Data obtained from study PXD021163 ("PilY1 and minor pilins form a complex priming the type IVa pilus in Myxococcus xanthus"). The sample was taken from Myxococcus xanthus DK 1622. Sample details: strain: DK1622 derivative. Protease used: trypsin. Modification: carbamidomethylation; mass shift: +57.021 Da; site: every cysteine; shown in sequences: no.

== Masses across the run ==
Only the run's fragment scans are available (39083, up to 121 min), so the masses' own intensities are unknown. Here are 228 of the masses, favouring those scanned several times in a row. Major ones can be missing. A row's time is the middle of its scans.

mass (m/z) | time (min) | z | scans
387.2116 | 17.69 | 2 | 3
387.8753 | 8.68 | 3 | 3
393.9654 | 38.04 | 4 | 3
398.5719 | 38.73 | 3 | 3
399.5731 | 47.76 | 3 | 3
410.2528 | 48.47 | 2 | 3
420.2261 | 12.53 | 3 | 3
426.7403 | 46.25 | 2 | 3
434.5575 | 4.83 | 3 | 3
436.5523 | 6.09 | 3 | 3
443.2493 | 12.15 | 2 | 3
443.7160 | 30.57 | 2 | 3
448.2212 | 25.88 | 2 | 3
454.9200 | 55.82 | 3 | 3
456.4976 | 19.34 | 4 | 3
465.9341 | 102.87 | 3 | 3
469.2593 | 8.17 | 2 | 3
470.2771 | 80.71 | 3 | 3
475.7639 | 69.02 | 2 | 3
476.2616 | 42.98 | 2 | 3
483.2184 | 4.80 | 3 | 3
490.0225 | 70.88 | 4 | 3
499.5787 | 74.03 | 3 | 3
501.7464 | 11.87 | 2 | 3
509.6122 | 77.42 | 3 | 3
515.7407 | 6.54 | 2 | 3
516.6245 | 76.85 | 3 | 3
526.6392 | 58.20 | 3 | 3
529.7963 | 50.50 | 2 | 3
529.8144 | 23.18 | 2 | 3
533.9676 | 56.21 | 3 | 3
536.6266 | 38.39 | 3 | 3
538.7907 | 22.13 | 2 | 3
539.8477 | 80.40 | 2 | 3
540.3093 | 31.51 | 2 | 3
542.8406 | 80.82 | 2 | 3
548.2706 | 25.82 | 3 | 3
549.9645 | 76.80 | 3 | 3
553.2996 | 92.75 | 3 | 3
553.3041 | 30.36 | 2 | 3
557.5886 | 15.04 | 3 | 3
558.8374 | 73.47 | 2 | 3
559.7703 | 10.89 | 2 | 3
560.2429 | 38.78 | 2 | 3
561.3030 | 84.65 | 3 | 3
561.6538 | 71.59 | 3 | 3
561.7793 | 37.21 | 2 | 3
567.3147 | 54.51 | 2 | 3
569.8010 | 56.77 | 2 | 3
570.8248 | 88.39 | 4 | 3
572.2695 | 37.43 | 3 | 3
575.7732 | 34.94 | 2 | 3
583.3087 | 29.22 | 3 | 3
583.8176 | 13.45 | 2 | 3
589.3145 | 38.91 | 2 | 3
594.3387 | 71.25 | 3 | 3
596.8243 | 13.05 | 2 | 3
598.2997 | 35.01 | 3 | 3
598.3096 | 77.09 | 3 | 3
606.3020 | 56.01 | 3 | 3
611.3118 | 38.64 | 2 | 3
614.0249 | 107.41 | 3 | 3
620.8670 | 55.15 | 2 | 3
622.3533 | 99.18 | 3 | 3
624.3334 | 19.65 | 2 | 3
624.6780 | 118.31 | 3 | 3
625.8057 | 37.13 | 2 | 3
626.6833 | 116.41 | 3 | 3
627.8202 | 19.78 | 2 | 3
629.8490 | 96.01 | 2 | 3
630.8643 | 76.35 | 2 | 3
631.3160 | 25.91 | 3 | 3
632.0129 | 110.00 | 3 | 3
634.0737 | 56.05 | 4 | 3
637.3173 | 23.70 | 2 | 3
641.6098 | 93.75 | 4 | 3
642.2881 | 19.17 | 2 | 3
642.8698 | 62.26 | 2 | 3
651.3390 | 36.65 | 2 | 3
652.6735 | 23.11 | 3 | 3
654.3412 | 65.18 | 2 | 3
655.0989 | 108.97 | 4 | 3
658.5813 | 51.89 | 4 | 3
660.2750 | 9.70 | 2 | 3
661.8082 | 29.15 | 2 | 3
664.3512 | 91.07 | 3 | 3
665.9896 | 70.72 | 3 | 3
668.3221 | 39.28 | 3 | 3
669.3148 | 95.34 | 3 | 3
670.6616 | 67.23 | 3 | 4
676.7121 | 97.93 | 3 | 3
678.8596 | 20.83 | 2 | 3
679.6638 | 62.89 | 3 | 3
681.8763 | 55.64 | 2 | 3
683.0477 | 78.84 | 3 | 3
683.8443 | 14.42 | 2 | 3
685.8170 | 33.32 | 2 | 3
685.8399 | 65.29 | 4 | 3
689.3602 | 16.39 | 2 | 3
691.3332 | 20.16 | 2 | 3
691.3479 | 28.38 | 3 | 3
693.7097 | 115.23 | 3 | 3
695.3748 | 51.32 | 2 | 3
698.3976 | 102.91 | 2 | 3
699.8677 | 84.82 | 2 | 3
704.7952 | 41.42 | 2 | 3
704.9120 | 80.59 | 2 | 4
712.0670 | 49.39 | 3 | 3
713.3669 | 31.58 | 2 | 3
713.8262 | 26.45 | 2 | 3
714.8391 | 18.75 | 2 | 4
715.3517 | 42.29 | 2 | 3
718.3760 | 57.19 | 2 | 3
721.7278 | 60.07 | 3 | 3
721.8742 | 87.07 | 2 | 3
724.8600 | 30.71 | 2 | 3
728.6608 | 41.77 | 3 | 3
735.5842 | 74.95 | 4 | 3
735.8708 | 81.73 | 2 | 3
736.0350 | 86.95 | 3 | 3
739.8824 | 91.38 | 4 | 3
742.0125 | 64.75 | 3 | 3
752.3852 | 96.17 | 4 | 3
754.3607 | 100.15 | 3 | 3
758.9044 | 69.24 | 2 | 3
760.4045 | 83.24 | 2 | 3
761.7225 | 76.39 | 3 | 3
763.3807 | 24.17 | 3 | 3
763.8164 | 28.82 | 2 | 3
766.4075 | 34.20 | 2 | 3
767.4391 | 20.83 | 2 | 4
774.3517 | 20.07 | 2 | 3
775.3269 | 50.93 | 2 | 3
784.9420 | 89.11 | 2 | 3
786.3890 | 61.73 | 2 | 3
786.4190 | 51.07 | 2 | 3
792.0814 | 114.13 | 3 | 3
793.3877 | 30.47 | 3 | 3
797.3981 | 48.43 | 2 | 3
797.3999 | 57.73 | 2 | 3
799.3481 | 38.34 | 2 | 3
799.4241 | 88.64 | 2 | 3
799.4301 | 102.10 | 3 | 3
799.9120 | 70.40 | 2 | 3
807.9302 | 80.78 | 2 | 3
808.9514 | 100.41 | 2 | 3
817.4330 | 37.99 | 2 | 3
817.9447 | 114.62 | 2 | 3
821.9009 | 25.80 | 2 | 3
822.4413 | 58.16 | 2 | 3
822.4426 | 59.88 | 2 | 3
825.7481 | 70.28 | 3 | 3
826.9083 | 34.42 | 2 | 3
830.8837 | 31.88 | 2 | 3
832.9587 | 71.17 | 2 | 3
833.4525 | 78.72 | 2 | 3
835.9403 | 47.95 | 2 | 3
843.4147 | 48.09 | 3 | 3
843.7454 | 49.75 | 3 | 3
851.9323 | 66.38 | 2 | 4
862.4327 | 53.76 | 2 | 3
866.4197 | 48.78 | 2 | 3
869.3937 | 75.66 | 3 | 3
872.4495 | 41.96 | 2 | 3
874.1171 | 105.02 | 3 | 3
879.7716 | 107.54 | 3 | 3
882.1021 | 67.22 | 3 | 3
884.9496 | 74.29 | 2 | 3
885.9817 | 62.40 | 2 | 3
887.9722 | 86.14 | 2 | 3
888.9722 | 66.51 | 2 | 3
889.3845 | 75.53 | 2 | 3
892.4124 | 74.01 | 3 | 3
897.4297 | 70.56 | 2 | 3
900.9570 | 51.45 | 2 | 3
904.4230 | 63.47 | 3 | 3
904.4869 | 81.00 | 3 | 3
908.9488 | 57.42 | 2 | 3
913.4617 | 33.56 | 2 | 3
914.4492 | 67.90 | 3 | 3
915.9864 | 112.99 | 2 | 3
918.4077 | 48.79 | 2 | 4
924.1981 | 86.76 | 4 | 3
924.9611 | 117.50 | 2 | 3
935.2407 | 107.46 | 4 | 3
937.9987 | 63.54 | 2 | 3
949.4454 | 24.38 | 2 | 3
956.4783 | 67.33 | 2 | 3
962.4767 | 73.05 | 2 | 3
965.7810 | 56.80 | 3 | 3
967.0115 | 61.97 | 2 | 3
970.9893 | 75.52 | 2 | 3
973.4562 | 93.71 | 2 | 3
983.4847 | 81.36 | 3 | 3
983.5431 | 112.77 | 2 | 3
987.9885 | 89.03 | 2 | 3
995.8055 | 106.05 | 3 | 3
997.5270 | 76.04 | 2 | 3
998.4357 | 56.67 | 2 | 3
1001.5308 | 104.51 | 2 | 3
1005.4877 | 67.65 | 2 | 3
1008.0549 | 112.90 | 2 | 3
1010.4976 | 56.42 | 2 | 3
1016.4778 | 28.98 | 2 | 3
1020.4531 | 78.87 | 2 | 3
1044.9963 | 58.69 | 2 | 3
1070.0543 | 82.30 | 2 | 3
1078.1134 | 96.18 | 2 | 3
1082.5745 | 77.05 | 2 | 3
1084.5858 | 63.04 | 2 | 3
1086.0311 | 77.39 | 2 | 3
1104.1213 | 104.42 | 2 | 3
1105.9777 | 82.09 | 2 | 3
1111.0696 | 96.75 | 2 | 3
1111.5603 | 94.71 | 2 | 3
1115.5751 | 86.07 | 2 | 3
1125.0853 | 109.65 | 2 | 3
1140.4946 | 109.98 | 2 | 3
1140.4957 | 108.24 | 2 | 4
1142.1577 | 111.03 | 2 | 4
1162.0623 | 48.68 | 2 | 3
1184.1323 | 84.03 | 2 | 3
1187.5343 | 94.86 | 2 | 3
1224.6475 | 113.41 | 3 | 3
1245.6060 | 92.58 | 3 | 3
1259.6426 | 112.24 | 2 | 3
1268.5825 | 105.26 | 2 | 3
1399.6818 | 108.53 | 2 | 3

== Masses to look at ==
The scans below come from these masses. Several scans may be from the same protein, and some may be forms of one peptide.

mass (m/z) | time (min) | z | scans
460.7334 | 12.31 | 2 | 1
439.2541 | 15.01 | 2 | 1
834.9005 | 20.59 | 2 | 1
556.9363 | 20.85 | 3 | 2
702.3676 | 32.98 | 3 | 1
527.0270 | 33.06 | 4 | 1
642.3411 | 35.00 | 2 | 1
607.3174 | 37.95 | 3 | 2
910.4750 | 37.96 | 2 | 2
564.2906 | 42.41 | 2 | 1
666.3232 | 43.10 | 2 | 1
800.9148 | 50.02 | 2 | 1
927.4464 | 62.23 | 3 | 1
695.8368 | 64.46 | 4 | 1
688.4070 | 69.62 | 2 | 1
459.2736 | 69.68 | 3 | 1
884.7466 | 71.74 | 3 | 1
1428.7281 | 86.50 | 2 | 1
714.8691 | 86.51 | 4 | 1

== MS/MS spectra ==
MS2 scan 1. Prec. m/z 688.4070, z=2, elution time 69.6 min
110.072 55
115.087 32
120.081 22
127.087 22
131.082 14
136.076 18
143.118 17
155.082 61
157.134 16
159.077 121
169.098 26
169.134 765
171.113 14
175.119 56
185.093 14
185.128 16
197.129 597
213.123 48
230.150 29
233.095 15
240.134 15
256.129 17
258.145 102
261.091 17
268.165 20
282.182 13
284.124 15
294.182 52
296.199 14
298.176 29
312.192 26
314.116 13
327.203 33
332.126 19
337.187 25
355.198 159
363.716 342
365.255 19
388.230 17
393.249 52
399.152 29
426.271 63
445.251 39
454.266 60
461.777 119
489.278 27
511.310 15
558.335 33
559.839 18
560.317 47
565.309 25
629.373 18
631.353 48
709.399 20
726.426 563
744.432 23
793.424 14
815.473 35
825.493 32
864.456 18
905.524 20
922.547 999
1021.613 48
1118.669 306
Sequence: TGVPVPVPALGVNR (very strong)
Interpreted peaks: {"131.08": "a2", "143.12": "LG-CO internal", "157.13": "AL-CO internal", "159.08": "b2", "169.10": "PA internal", "169.13": "VP-CO internal", "171.11": "LG internal", "175.12": "y1", "185.13": "AL internal", "197.13": "VP internal", "230.15": "a3", "240.13": "b3-H2O", "258.15": "b3", "268.17": "VPA internal", "282.18": "PAL internal", "294.18": "PVP internal", "296.20": "VPV internal", "327.20": "a4", "337.19": "b4-H2O", "355.20": "b4", "363.72": "y7^2", "388.23": "y3", "393.25": "VPVP internal", "426.27": "a5", "445.25": "y4", "454.27": "b5", "461.78": "y9^2", "511.31": "y10^2", "558.34": "y5", "559.84": "y11^2", "629.37": "y6", "709.40": "y7-NH3", "726.43": "y7", "825.49": "y8", "905.52": "y9-NH3", "922.55": "y9", "1021.61": "y10", "1118.67": "y11"}

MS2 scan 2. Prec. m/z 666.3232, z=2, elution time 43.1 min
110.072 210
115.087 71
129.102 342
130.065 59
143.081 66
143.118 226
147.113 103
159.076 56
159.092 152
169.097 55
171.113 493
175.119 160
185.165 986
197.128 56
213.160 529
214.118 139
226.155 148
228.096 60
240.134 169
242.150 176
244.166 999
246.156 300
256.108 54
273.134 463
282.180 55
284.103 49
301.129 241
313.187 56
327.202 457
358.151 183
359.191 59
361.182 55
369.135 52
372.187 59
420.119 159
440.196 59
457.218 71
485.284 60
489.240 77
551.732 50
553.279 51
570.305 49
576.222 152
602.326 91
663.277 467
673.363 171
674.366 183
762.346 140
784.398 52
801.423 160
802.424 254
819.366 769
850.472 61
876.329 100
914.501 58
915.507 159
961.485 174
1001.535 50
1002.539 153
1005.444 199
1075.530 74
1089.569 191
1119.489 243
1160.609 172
Sequence: LVNWGVSGCDPK (very strong)
Interpreted peaks: {"129.10": "y1-H2O", "147.11": "y1", "159.09": "immonium W", "185.17": "a2", "213.16": "b2", "214.12": "VN internal", "226.16": "y2-H2O", "244.17": "y2", "273.13": "NW-CO internal", "301.13": "NW internal", "327.20": "b3", "358.15": "NWG internal", "359.19": "y3", "420.12": "SGCD internal", "457.22": "VNWG internal", "551.73": "y10-NH3^2", "553.28": "b5-NH3", "570.31": "b5", "663.28": "y6", "762.35": "y7", "819.37": "y8", "1005.44": "y9", "1119.49": "y10"}
Probable second peptide in the scan: VAASSLQALQDAR (2+, m/z 665.36): b2 171.11, y1 175.12, b3 242.15, y2 246.16, y3 361.18, y4 489.24, y5 602.33, y6 673.36, y7 801.42, y8 914.50, y9 1001.54

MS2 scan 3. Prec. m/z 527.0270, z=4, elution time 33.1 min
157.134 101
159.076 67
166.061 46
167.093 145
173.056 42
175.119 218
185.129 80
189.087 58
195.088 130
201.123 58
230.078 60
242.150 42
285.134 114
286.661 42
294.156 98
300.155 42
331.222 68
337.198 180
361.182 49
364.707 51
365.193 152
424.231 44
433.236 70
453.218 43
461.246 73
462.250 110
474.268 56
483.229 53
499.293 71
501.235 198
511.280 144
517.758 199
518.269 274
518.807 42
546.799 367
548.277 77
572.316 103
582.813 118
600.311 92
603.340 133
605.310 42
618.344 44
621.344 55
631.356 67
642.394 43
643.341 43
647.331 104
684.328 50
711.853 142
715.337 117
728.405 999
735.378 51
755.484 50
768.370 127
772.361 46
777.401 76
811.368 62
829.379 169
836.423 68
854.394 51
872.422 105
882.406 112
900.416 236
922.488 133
Sequence: ERTNVN(deam)GGAIAVGHPLGASGAR (very strong)
Interpreted peaks: {"157.13": "AI-CO internal", "159.08": "AS internal", "167.09": "GH-CO internal", "173.06": "N(deam)G internal", "175.12": "y1", "185.13": "AI internal", "195.09": "GH internal", "230.08": "N(deam)GG internal", "242.15": "GAI internal", "294.16": "VGH internal", "364.71": "y8^2", "365.19": "AVGH internal", "424.23": "y9-H2O^2", "433.24": "y9^2", "461.25": "y5", "483.23": "b4-H2O", "511.28": "y11^2", "518.27": "y6", "546.80": "y12^2", "572.32": "a5", "600.31": "b5", "603.34": "y13^2", "631.36": "y7", "715.34": "b6", "728.41": "y8", "772.36": "b7", "811.37": "b8-H2O", "829.38": "b8", "872.42": "a9", "882.41": "b9-H2O", "900.42": "b9", "922.49": "y10"}

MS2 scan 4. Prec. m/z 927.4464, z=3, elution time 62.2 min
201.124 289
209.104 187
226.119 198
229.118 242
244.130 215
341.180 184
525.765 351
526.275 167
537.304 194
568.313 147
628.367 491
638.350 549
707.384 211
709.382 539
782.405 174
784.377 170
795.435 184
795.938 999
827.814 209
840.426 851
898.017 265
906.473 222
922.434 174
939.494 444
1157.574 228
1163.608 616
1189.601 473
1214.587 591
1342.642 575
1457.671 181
Sequence: KDGVVHAGAASGICDGAGSMVMATGSFVK (very strong)
Interpreted peaks: {"209.10": "HA internal", "226.12": "b2-H2O", "244.13": "b2", "525.77": "b12^2", "537.30": "y5", "638.35": "y6", "707.38": "b7", "709.38": "y7", "840.43": "y8", "906.47": "b10", "939.49": "y9", "1157.57": "y11", "1163.61": "b13", "1214.59": "y12", "1342.64": "y14", "1457.67": "y15"}

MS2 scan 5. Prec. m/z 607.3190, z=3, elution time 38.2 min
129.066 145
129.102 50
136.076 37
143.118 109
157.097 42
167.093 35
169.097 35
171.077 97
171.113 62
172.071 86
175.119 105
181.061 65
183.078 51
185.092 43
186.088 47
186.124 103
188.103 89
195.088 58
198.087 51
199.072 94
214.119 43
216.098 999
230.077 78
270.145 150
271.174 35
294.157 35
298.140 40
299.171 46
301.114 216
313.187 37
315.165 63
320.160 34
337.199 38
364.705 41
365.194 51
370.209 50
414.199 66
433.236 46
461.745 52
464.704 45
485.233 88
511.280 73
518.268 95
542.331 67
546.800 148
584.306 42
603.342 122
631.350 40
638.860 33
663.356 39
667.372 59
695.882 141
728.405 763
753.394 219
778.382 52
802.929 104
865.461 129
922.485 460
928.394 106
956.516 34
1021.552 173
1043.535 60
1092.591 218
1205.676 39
Relative to scan 3, this peptide measures about 285.14 Da lighter. Shared peaks include that scan's y7, y8, y8^2, y9^2, y10, y11^2, y12^2 and y13^2. Moved by the same mass: scan 3's b5 to 315.17 (b3 here).
Sequence: TNVN(deam)GGAIAVGHPLGASGAR (strong)
Interpreted peaks: {"129.07": "GA internal", "129.10": "VG-CO internal", "143.12": "AV-CO internal", "157.10": "VG internal", "167.09": "GH-CO internal", "171.11": "AV internal", "175.12": "y1", "186.09": "GGA internal", "186.12": "NV-CO internal", "188.10": "a2", "195.09": "GH internal", "198.09": "b2-H2O", "199.07": "b2-NH3", "214.12": "NV internal", "216.10": "b2", "230.08": "N(deam)GG internal", "294.16": "VGH internal", "298.14": "b3-NH3", "299.17": "GGAI internal", "301.11": "N(deam)GGA internal", "313.19": "GAIA internal", "315.17": "b3", "364.71": "y8^2", "365.19": "AVGH internal", "433.24": "y9^2", "461.75": "y10^2", "511.28": "y11^2", "518.27": "y6", "546.80": "y12^2", "603.34": "y13^2", "631.35": "y7", "638.86": "y14^2", "667.37": "y15^2", "695.88": "y16^2", "728.41": "y8", "753.39": "y17^2", "802.93": "y18^2", "865.46": "y9", "922.49": "y10", "1021.55": "y11", "1092.59": "y12", "1205.68": "y13"}

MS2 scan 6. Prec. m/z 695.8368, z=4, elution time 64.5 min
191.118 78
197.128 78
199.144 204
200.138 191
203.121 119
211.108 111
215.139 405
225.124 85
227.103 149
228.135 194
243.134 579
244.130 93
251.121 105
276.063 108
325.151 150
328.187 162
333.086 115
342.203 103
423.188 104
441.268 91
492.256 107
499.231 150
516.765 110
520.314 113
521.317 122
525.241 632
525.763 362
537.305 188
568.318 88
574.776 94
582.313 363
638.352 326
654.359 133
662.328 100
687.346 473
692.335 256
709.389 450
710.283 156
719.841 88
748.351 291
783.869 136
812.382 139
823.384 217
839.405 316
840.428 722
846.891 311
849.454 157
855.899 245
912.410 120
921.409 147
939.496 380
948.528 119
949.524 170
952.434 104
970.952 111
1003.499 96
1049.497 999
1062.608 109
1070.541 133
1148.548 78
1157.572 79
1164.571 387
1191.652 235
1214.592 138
The same neutral mass as scan 4, in a different charge state, but 2 min later. The peaks in common include scan 4's b2, y5, y6, y7, y8, y9, y11 and y12.
Sequence: KDGVVHAGAASGICDGAGSMVMATGSFVK (very strong)
Interpreted peaks: {"197.13": "y3^2", "199.14": "VV internal", "227.10": "b2-NH3", "244.13": "b2", "276.06": "CD internal", "333.09": "CDG internal", "499.23": "b16^3", "516.77": "b12-H2O^2", "537.31": "y5", "582.31": "b13^2", "638.35": "y6", "662.33": "b14^2", "709.39": "y7", "719.84": "b15^2", "748.35": "b16^2", "783.87": "b17^2", "812.38": "b18^2", "840.43": "y8", "846.89": "b19-H2O^2", "855.90": "b19^2", "912.41": "b20-H2O^2", "921.41": "b20^2", "939.50": "y9", "970.95": "b21^2", "1070.54": "y10", "1157.57": "y11", "1214.59": "y12"}

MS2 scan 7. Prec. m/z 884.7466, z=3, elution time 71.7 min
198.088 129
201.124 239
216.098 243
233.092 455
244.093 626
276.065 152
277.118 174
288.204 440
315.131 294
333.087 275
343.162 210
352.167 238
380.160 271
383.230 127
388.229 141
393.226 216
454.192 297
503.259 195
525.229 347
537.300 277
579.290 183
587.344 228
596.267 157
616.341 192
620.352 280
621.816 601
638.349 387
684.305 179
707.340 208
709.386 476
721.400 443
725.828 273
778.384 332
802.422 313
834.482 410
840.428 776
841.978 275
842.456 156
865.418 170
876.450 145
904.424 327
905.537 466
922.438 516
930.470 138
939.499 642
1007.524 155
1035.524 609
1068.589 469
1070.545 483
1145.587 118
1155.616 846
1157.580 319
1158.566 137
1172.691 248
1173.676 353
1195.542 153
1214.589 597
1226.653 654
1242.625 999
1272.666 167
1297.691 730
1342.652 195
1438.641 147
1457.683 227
Compared with scan 4, the neutral mass is about 128.10 Da lighter. Shared peaks include that scan's y6, y7, y8, y9, y11, y12, y14 and y15. Shifted by that mass: scan 4's b7 to 579.29 (b6 here), b10 to 778.38 (b9 here), b13 to 1035.52 (b12 here).
Sequence: DGVVHAGAASGICDGAGSMVMATGSFVK (very strong)
Interpreted peaks: {"198.09": "ASG-H2O internal", "216.10": "ASG internal", "244.09": "DGA internal", "333.09": "CDG internal", "393.23": "GVVH internal", "537.30": "y5", "579.29": "b6", "638.35": "y6", "684.31": "b15^2", "707.34": "b8", "709.39": "y7", "778.38": "b9", "840.43": "y8", "865.42": "b10", "904.42": "b11-H2O", "922.44": "b11", "939.50": "y9", "1007.52": "a12", "1035.52": "b12", "1070.55": "y10", "1157.58": "y11", "1195.54": "b13", "1214.59": "y12", "1342.65": "y14", "1438.64": "b16", "1457.68": "y15"}

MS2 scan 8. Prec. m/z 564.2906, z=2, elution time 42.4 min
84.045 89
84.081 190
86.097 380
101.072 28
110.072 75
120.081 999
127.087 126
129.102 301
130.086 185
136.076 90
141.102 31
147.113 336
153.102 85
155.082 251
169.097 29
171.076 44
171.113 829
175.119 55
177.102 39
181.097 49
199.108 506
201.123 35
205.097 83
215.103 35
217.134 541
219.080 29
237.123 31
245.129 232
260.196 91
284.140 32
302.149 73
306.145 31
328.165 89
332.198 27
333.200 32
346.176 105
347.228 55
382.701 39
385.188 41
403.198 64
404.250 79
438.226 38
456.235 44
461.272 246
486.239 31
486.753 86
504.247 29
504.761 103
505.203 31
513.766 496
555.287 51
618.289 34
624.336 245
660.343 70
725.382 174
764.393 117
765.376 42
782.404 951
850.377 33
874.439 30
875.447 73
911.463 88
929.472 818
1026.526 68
Sequence: TPFGTYGGSLK (very strong)
Interpreted peaks: {"84.08": "immonium K-NH3", "86.10": "immonium L/I", "120.08": "immonium F", "129.10": "y1-H2O", "130.09": "y1-NH3", "136.08": "immonium Y", "147.11": "y1", "171.11": "a2", "177.10": "FG-CO internal", "181.10": "b2-H2O", "199.11": "b2", "201.12": "SL internal", "205.10": "FG internal", "217.13": "PF-CO internal", "245.13": "PF internal", "260.20": "y2", "302.15": "PFG internal", "306.15": "FGT internal", "328.17": "b3-H2O", "346.18": "b3", "347.23": "y3", "382.70": "y8-H2O^2", "385.19": "b4-H2O", "403.20": "b4", "404.25": "y4", "456.24": "y9-H2O^2", "461.27": "y5", "486.24": "b5-H2O", "504.25": "b5", "504.76": "y10-H2O^2", "513.77": "y10^2", "555.29": "prec-H2O^2", "624.34": "y6", "725.38": "y7", "764.39": "y8-H2O", "765.38": "y8-NH3", "782.40": "y8", "850.38": "b9-H2O", "911.46": "y9-H2O", "929.47": "y9", "1026.53": "y10"}

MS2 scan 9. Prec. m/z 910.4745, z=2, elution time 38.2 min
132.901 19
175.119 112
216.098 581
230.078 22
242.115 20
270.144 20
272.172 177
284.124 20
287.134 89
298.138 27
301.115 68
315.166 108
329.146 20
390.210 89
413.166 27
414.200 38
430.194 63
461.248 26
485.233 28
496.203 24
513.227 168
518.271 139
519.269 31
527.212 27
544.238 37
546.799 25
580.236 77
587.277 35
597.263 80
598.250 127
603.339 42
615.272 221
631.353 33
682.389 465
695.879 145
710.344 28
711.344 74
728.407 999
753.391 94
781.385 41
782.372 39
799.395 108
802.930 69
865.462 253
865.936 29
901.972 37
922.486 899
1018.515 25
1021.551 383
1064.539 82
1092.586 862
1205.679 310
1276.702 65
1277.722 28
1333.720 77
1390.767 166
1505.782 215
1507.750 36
Same neutral mass as scan 5, at another charge and at about the same time. Recurring here: that scan's y11, y12, y12^2, y13, y13^2, y16^2, y17^2 and y18^2.
Sequence: TNVN(deam)GGAIAVGHPLGASGAR (very strong)
Interpreted peaks: {"175.12": "y1", "216.10": "b2", "230.08": "N(deam)GG internal", "287.13": "ASGA internal", "298.14": "b3-NH3", "301.12": "N(deam)GGA internal", "315.17": "b3", "329.15": "NVN(deam) internal", "390.21": "y4", "413.17": "b4-NH3", "430.19": "b4", "461.25": "y5", "518.27": "y6", "527.21": "b6-NH3", "544.24": "b6", "546.80": "y12^2", "587.28": "a7", "597.26": "b7-H2O", "598.25": "b7-NH3", "603.34": "y13^2", "615.27": "b7", "631.35": "y7", "695.88": "y16^2", "710.34": "b8-H2O", "728.41": "y8", "753.39": "y17^2", "781.39": "b9-H2O", "782.37": "b9-NH3", "799.40": "b9", "802.93": "y18^2", "865.46": "y9", "901.97": "prec-NH3^2", "922.49": "y10", "1021.55": "y11", "1092.59": "y12", "1205.68": "y13", "1276.70": "y14", "1333.72": "y15", "1390.77": "y16", "1505.78": "y17"}

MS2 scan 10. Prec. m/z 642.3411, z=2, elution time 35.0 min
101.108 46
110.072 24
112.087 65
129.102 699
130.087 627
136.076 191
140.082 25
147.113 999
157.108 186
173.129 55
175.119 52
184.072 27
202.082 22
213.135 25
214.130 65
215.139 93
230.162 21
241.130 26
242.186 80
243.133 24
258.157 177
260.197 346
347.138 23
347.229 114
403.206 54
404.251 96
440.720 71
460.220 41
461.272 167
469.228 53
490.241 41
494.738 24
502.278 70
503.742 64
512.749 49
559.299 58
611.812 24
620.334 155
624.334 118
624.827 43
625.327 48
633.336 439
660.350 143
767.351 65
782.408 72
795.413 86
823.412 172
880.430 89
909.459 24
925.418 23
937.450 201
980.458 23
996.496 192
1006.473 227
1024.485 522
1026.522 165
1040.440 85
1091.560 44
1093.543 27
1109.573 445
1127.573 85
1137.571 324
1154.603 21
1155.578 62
Compared with scan 8, the neutral mass is about 156.10 Da heavier. Recurring here: scan 8's y1, y2, y3, y4, y5, y6, y8 and y10. Moved by the same mass: scan 8's b3 to 502.28 (b4 here), b4 to 559.30 (b5 here), b5 to 660.35 (b6 here).
Sequence: RTPFGTYGGSLK (very strong)
Interpreted peaks: {"101.11": "immonium K", "112.09": "immonium R-NH3", "129.10": "y1-H2O", "130.09": "y1-NH3", "136.08": "immonium Y", "147.11": "y1", "184.07": "GGS-H2O internal", "202.08": "GGS internal", "230.16": "a2", "241.13": "b2-NH3", "242.19": "y2-H2O", "258.16": "b2", "260.20": "y2", "347.23": "y3", "403.21": "b7-H2O^2", "404.25": "y4", "440.72": "b8^2", "461.27": "y5", "469.23": "b9^2", "502.28": "b4", "503.74": "b10-H2O^2", "512.75": "b10^2", "559.30": "b5", "624.33": "y6", "633.34": "prec-H2O^2", "660.35": "b6", "782.41": "y8", "795.41": "a7", "823.41": "b7", "880.43": "b8", "909.46": "a9", "937.45": "b9", "996.50": "a10", "1006.47": "b10-H2O", "1024.49": "b10", "1026.52": "y10", "1109.57": "y11-H2O", "1127.57": "y11", "1137.57": "b11"}

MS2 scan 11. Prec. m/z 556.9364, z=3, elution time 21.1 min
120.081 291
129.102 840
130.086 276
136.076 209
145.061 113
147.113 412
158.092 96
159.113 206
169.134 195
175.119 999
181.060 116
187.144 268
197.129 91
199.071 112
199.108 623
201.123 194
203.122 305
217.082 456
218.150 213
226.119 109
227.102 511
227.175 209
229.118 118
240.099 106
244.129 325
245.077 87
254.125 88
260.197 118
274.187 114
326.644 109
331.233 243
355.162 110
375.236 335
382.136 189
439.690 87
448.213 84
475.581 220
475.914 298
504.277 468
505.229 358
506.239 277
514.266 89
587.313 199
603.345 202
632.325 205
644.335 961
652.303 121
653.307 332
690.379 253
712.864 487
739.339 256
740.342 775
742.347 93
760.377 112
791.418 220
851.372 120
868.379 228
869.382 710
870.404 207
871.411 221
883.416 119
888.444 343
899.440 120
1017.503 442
Sequence: DEHNRPETSVESLR (very strong)
Interpreted peaks: {"158.09": "y1-NH3", "175.12": "y1", "217.08": "a2", "244.13": "y4-NH3^2", "245.08": "b2", "326.64": "b5^2", "375.24": "y3", "382.14": "b3", "439.69": "b7^2", "475.58": "y12^3", "475.91": "y12^3+i", "504.28": "y4", "587.31": "y10^2", "603.35": "y5", "644.34": "y11^2", "690.38": "y6", "712.86": "y12^2", "739.34": "b13-NH3^2", "791.42": "y7"}

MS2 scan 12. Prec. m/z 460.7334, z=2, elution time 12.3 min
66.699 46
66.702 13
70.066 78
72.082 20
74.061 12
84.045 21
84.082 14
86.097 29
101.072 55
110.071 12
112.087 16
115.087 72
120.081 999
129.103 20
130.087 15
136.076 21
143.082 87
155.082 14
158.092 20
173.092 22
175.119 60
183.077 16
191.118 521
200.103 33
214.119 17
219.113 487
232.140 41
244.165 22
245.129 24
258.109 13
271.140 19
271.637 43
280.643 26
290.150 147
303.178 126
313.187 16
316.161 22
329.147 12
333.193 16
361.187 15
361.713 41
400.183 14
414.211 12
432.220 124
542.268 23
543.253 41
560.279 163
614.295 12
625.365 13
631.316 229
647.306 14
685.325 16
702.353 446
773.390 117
Sequence: FAAAQEAGR (very strong)
Interpreted peaks: {"84.05": "immonium E-H2O", "101.07": "immonium Q", "112.09": "immonium R-NH3", "115.09": "AA-CO internal", "120.08": "immonium F", "143.08": "AA internal", "158.09": "y1-NH3", "175.12": "y1", "191.12": "a2", "200.10": "AQ internal", "214.12": "AAA internal", "219.11": "b2", "232.14": "y2", "258.11": "QE internal", "271.14": "AAQ internal", "271.64": "y5-H2O^2", "280.64": "y5^2", "290.15": "b3", "303.18": "y3", "316.16": "y6^2", "329.15": "AQE internal", "333.19": "a4", "361.19": "b4", "400.18": "AAQE internal", "414.21": "y4-H2O", "432.22": "y4", "542.27": "y5-H2O", "543.25": "y5-NH3", "560.28": "y5", "614.30": "y6-NH3", "631.32": "y6", "685.33": "y7-NH3", "702.35": "y7", "773.39": "y8"}

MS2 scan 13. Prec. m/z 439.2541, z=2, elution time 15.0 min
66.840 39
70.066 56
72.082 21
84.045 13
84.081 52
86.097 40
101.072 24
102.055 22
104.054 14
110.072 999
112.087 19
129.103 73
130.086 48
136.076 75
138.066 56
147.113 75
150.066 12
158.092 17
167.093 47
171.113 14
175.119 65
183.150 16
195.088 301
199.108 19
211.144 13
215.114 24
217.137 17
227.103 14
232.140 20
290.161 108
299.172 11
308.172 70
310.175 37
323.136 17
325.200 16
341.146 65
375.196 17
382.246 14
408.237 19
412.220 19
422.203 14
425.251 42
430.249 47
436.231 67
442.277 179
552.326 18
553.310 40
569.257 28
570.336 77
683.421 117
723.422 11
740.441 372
Sequence: HGLQPIGR (very strong)
Interpreted peaks: {"70.07": "immonium P", "84.05": "immonium Q-NH3", "86.10": "immonium L/I", "101.07": "immonium Q", "110.07": "immonium H", "112.09": "immonium R-NH3", "158.09": "y1-NH3", "167.09": "a2", "171.11": "GL internal", "175.12": "y1", "183.15": "PI-CO internal", "195.09": "b2", "211.14": "PI internal", "215.11": "y2-NH3", "232.14": "y2", "290.16": "b3-H2O", "299.17": "GLQ internal", "308.17": "b3", "408.24": "a4", "425.25": "y4-NH3", "430.25": "prec-H2O^2", "436.23": "b4", "442.28": "y4", "553.31": "y5-NH3", "570.34": "y5", "683.42": "y6", "723.42": "y7-NH3", "740.44": "y7"}

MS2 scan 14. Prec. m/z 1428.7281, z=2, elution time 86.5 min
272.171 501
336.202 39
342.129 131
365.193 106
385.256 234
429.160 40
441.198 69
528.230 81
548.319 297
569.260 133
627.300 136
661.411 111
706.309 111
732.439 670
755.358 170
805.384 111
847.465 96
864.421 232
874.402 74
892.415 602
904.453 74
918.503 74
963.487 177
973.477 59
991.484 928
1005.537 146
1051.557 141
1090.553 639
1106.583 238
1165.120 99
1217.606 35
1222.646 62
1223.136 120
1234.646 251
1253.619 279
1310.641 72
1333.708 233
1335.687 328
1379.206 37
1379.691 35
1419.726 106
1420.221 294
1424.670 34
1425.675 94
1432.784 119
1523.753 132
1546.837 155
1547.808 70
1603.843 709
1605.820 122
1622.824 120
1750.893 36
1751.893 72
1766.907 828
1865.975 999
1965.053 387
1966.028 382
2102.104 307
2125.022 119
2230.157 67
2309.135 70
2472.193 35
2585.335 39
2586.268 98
Sequence: VSPEDVQHVVYGNVVQTSADAIYLPR (very strong)
Interpreted peaks: {"272.17": "y2", "336.20": "HVV internal", "342.13": "PED internal", "365.19": "VQH internal", "385.26": "y3", "429.16": "SPED internal", "441.20": "PEDV internal", "528.23": "b5", "548.32": "y4", "569.26": "PEDVQ internal", "627.30": "b6", "661.41": "y5", "732.44": "y6", "755.36": "b7", "847.47": "y7", "864.42": "a8", "874.40": "b8-H2O", "892.42": "b8", "918.50": "y8", "963.49": "a9", "973.48": "b9-H2O", "991.48": "b9", "1005.54": "y9", "1051.56": "y19^2", "1090.55": "b10", "1106.58": "y10", "1165.12": "y21^2", "1217.61": "y11-NH3", "1222.65": "y22^2", "1234.65": "y11", "1253.62": "b11", "1310.64": "b12", "1333.71": "y12", "1335.69": "y24^2", "1379.21": "y25^2", "1419.73": "prec-H2O^2", "1420.22": "prec-NH3^2", "1424.67": "b13", "1432.78": "y13", "1523.75": "b14", "1546.84": "y14", "1603.84": "y15", "1622.82": "b15", "1750.89": "b16", "1751.89": "b16+i", "1766.91": "y16", "1865.98": "y17", "1965.05": "y18", "2102.10": "y19", "2125.02": "b20", "2230.16": "y20", "2309.14": "b22", "2472.19": "b23"}

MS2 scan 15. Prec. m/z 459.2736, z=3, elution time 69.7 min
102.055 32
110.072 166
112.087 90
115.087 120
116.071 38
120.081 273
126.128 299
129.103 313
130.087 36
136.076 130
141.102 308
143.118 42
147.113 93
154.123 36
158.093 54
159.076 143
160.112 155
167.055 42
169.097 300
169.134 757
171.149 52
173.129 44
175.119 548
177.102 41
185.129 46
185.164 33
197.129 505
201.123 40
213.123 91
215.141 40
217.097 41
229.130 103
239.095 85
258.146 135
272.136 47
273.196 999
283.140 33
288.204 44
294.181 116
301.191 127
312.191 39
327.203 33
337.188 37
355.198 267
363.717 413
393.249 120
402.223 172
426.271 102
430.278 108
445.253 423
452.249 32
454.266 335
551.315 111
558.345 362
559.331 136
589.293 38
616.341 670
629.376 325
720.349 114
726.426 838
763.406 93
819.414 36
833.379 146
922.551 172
The same neutral mass as scan 1, in a different charge state and at about the same time. Recurring here: scan 1's b4, b5, y1, y4, y6, y7, y7^2 and y9.
Sequence: TGVPVPVPALGVNR (very strong)
Interpreted peaks: {"112.09": "immonium R-NH3", "158.09": "y1-NH3", "159.08": "b2", "175.12": "y1", "258.15": "b3", "272.14": "y2-NH3", "294.18": "PVP internal", "327.20": "a4", "337.19": "b4-H2O", "355.20": "b4", "363.72": "y7^2", "393.25": "VPVP internal", "426.27": "a5", "445.25": "y4", "454.27": "b5", "551.32": "b6", "629.38": "y6", "726.43": "y7", "922.55": "y9"}

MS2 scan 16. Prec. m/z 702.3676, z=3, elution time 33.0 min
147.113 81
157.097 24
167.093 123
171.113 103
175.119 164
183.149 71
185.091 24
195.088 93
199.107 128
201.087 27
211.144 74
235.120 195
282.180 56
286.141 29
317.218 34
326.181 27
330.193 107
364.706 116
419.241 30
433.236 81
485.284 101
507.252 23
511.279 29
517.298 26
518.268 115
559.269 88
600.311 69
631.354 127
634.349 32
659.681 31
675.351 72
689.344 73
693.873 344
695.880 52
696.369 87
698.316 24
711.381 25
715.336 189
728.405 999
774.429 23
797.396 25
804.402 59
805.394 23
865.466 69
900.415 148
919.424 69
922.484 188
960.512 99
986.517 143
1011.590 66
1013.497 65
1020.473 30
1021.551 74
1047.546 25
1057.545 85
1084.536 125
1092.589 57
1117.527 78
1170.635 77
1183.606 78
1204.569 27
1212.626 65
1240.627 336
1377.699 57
Same neutral mass as scan 3, at another charge and at about the same time. Recurring here: that scan's y1, y6, y7, y8, y8^2, y9^2, y10 and y11^2.
Sequence: ERTNVN(deam)GGAIAVGHPLGASGAR (very strong)
Interpreted peaks: {"157.10": "VG internal", "167.09": "GH-CO internal", "171.11": "AV internal", "175.12": "y1", "183.15": "PL-CO internal", "195.09": "GH internal", "211.14": "PL internal", "235.12": "HP internal", "364.71": "y8^2", "433.24": "y9^2", "507.25": "b10^2", "511.28": "y11^2", "518.27": "y6", "600.31": "b5", "631.35": "y7", "689.34": "b14^2", "695.88": "y16^2", "696.37": "prec-H2O^3", "698.32": "b6-NH3", "711.38": "y8-NH3", "715.34": "b6", "728.41": "y8", "865.47": "y9", "900.42": "b9", "922.48": "y10", "1013.50": "b10", "1021.55": "y11", "1084.54": "b11", "1092.59": "y12", "1183.61": "b12", "1212.63": "a13", "1240.63": "b13"}

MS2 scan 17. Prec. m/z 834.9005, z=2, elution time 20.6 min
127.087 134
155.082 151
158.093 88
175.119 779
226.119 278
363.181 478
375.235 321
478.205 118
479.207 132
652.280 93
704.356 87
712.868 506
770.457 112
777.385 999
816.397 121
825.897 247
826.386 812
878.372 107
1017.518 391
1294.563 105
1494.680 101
Same neutral mass as scan 11, in a different charge state. Recurring here: scan 11's y1, y3 and y12^2.
Sequence: DEHNRPETSVESLR (strong)
Interpreted peaks: {"158.09": "y1-NH3", "175.12": "y1", "375.24": "y3", "652.28": "b5", "704.36": "y12-NH3^2", "712.87": "y12^2", "777.39": "y13^2", "825.90": "prec-H2O^2", "826.39": "prec-NH3^2", "878.37": "b7", "1017.52": "y9", "1294.56": "b11", "1494.68": "b13"}

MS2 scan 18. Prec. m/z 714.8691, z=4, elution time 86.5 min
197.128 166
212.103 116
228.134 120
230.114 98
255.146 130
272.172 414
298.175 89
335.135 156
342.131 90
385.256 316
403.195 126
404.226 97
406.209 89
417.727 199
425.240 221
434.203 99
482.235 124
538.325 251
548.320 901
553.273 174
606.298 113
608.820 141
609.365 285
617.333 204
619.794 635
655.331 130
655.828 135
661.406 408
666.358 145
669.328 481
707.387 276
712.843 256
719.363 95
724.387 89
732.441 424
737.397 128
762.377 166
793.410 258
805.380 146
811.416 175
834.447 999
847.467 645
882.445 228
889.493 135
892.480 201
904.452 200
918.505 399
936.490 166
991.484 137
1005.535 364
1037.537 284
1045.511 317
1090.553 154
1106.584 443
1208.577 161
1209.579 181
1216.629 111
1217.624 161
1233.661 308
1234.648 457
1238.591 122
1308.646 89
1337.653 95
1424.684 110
The same neutral mass as scan 14, at another charge and at about the same time. The peaks in common include that scan's y4, y5, y6, y7, y8, y9, y10 and y11.
Sequence: VSPEDVQHVVYGNVVQTSADAIYLPR (very strong)
Interpreted peaks: {"212.10": "QT-H2O internal", "228.13": "VQ internal", "230.11": "QT internal", "255.15": "y2-NH3", "272.17": "y2", "335.14": "YGN internal", "342.13": "PED internal", "385.26": "y3", "434.20": "VYGN internal", "548.32": "y4", "608.82": "y11-H2O^2", "655.83": "b12^2", "661.41": "y5", "712.84": "b13^2", "732.44": "y6", "762.38": "b14^2", "847.47": "y7", "918.51": "y8", "991.48": "b9", "1005.54": "y9", "1090.55": "b10", "1106.58": "y10", "1216.63": "y11-H2O", "1217.62": "y11-NH3", "1234.65": "y11", "1424.68": "b13"}

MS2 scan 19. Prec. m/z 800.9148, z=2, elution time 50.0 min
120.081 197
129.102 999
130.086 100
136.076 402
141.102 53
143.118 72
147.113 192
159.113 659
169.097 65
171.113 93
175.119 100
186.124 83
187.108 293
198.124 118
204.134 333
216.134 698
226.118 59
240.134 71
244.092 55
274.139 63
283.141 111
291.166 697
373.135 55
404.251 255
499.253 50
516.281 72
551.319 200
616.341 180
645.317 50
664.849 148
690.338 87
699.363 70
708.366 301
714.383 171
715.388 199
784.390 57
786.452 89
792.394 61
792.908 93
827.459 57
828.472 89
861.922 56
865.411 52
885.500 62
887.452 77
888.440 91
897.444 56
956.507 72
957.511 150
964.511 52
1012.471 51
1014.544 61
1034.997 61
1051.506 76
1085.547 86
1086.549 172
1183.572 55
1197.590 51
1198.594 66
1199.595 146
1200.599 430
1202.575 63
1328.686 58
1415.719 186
Sequence: SVSKNEEIYFLSGK (very strong)
Interpreted peaks: {"120.08": "immonium F", "129.10": "y1-H2O", "130.09": "y1-NH3", "136.08": "immonium Y", "147.11": "y1", "159.11": "a2", "169.10": "b2-H2O", "186.12": "y2-H2O", "187.11": "b2", "198.12": "SK-H2O internal", "204.13": "y2", "216.13": "SK internal", "244.09": "NE internal", "274.14": "b3", "291.17": "y3", "373.14": "NEE internal", "404.25": "y4", "499.25": "b5-NH3", "516.28": "b5", "551.32": "y5", "645.32": "b6", "690.34": "b12-H2O^2", "714.38": "y6", "792.39": "prec-NH3^2", "827.46": "y7", "887.45": "b8", "956.51": "y8", "1085.55": "y9", "1197.59": "b10", "1198.59": "b10+i", "1199.60": "y10"}

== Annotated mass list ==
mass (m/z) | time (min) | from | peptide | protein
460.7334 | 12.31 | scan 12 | FAAAQEAGR | bktB
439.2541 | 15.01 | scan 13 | HGLQPIGR | bktB
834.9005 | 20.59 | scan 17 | DEHNRPETSVESLR | bktB
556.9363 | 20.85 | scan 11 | DEHNRPETSVESLR | bktB
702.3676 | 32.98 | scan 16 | ERTNVN(deam)GGAIAVGHPLGASGAR | bktB
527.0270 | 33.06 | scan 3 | ERTNVN(deam)GGAIAVGHPLGASGAR | bktB
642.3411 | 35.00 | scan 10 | RTPFGTYGGSLK | bktB
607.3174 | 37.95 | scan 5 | TNVN(deam)GGAIAVGHPLGASGAR | bktB
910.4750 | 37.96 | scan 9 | TNVN(deam)GGAIAVGHPLGASGAR | bktB
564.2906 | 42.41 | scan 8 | TPFGTYGGSLK | bktB
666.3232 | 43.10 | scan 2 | LVNWGVSGCDPK | bktB
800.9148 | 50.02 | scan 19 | SVSKNEEIYFLSGK | bktB
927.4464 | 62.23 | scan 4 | KDGVVHAGAASGICDGAGSMVMATGSFVK | bktB
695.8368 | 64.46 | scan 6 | KDGVVHAGAASGICDGAGSMVMATGSFVK | bktB
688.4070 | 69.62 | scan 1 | TGVPVPVPALGVNR | bktB
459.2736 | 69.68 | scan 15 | TGVPVPVPALGVNR | bktB
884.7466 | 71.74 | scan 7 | DGVVHAGAASGICDGAGSMVMATGSFVK | bktB
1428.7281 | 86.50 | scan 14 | VSPEDVQHVVYGNVVQTSADAIYLPR | bktB
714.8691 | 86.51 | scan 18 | VSPEDVQHVVYGNVVQTSADAIYLPR | bktB

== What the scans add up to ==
- Scans 1, 2, 3, 4, 5, 6, 7, 8, 9, 10, 11, 12, 13, 14, 15, 16, 17, 18 and 19: 13 peptides of Beta-ketothiolase (bktB, Q1D003). These scans cover residues 3-28, 49-74, 80-93, 192-200, 222-235, 243-271, 273-292 and 341-362 of its 398 residues.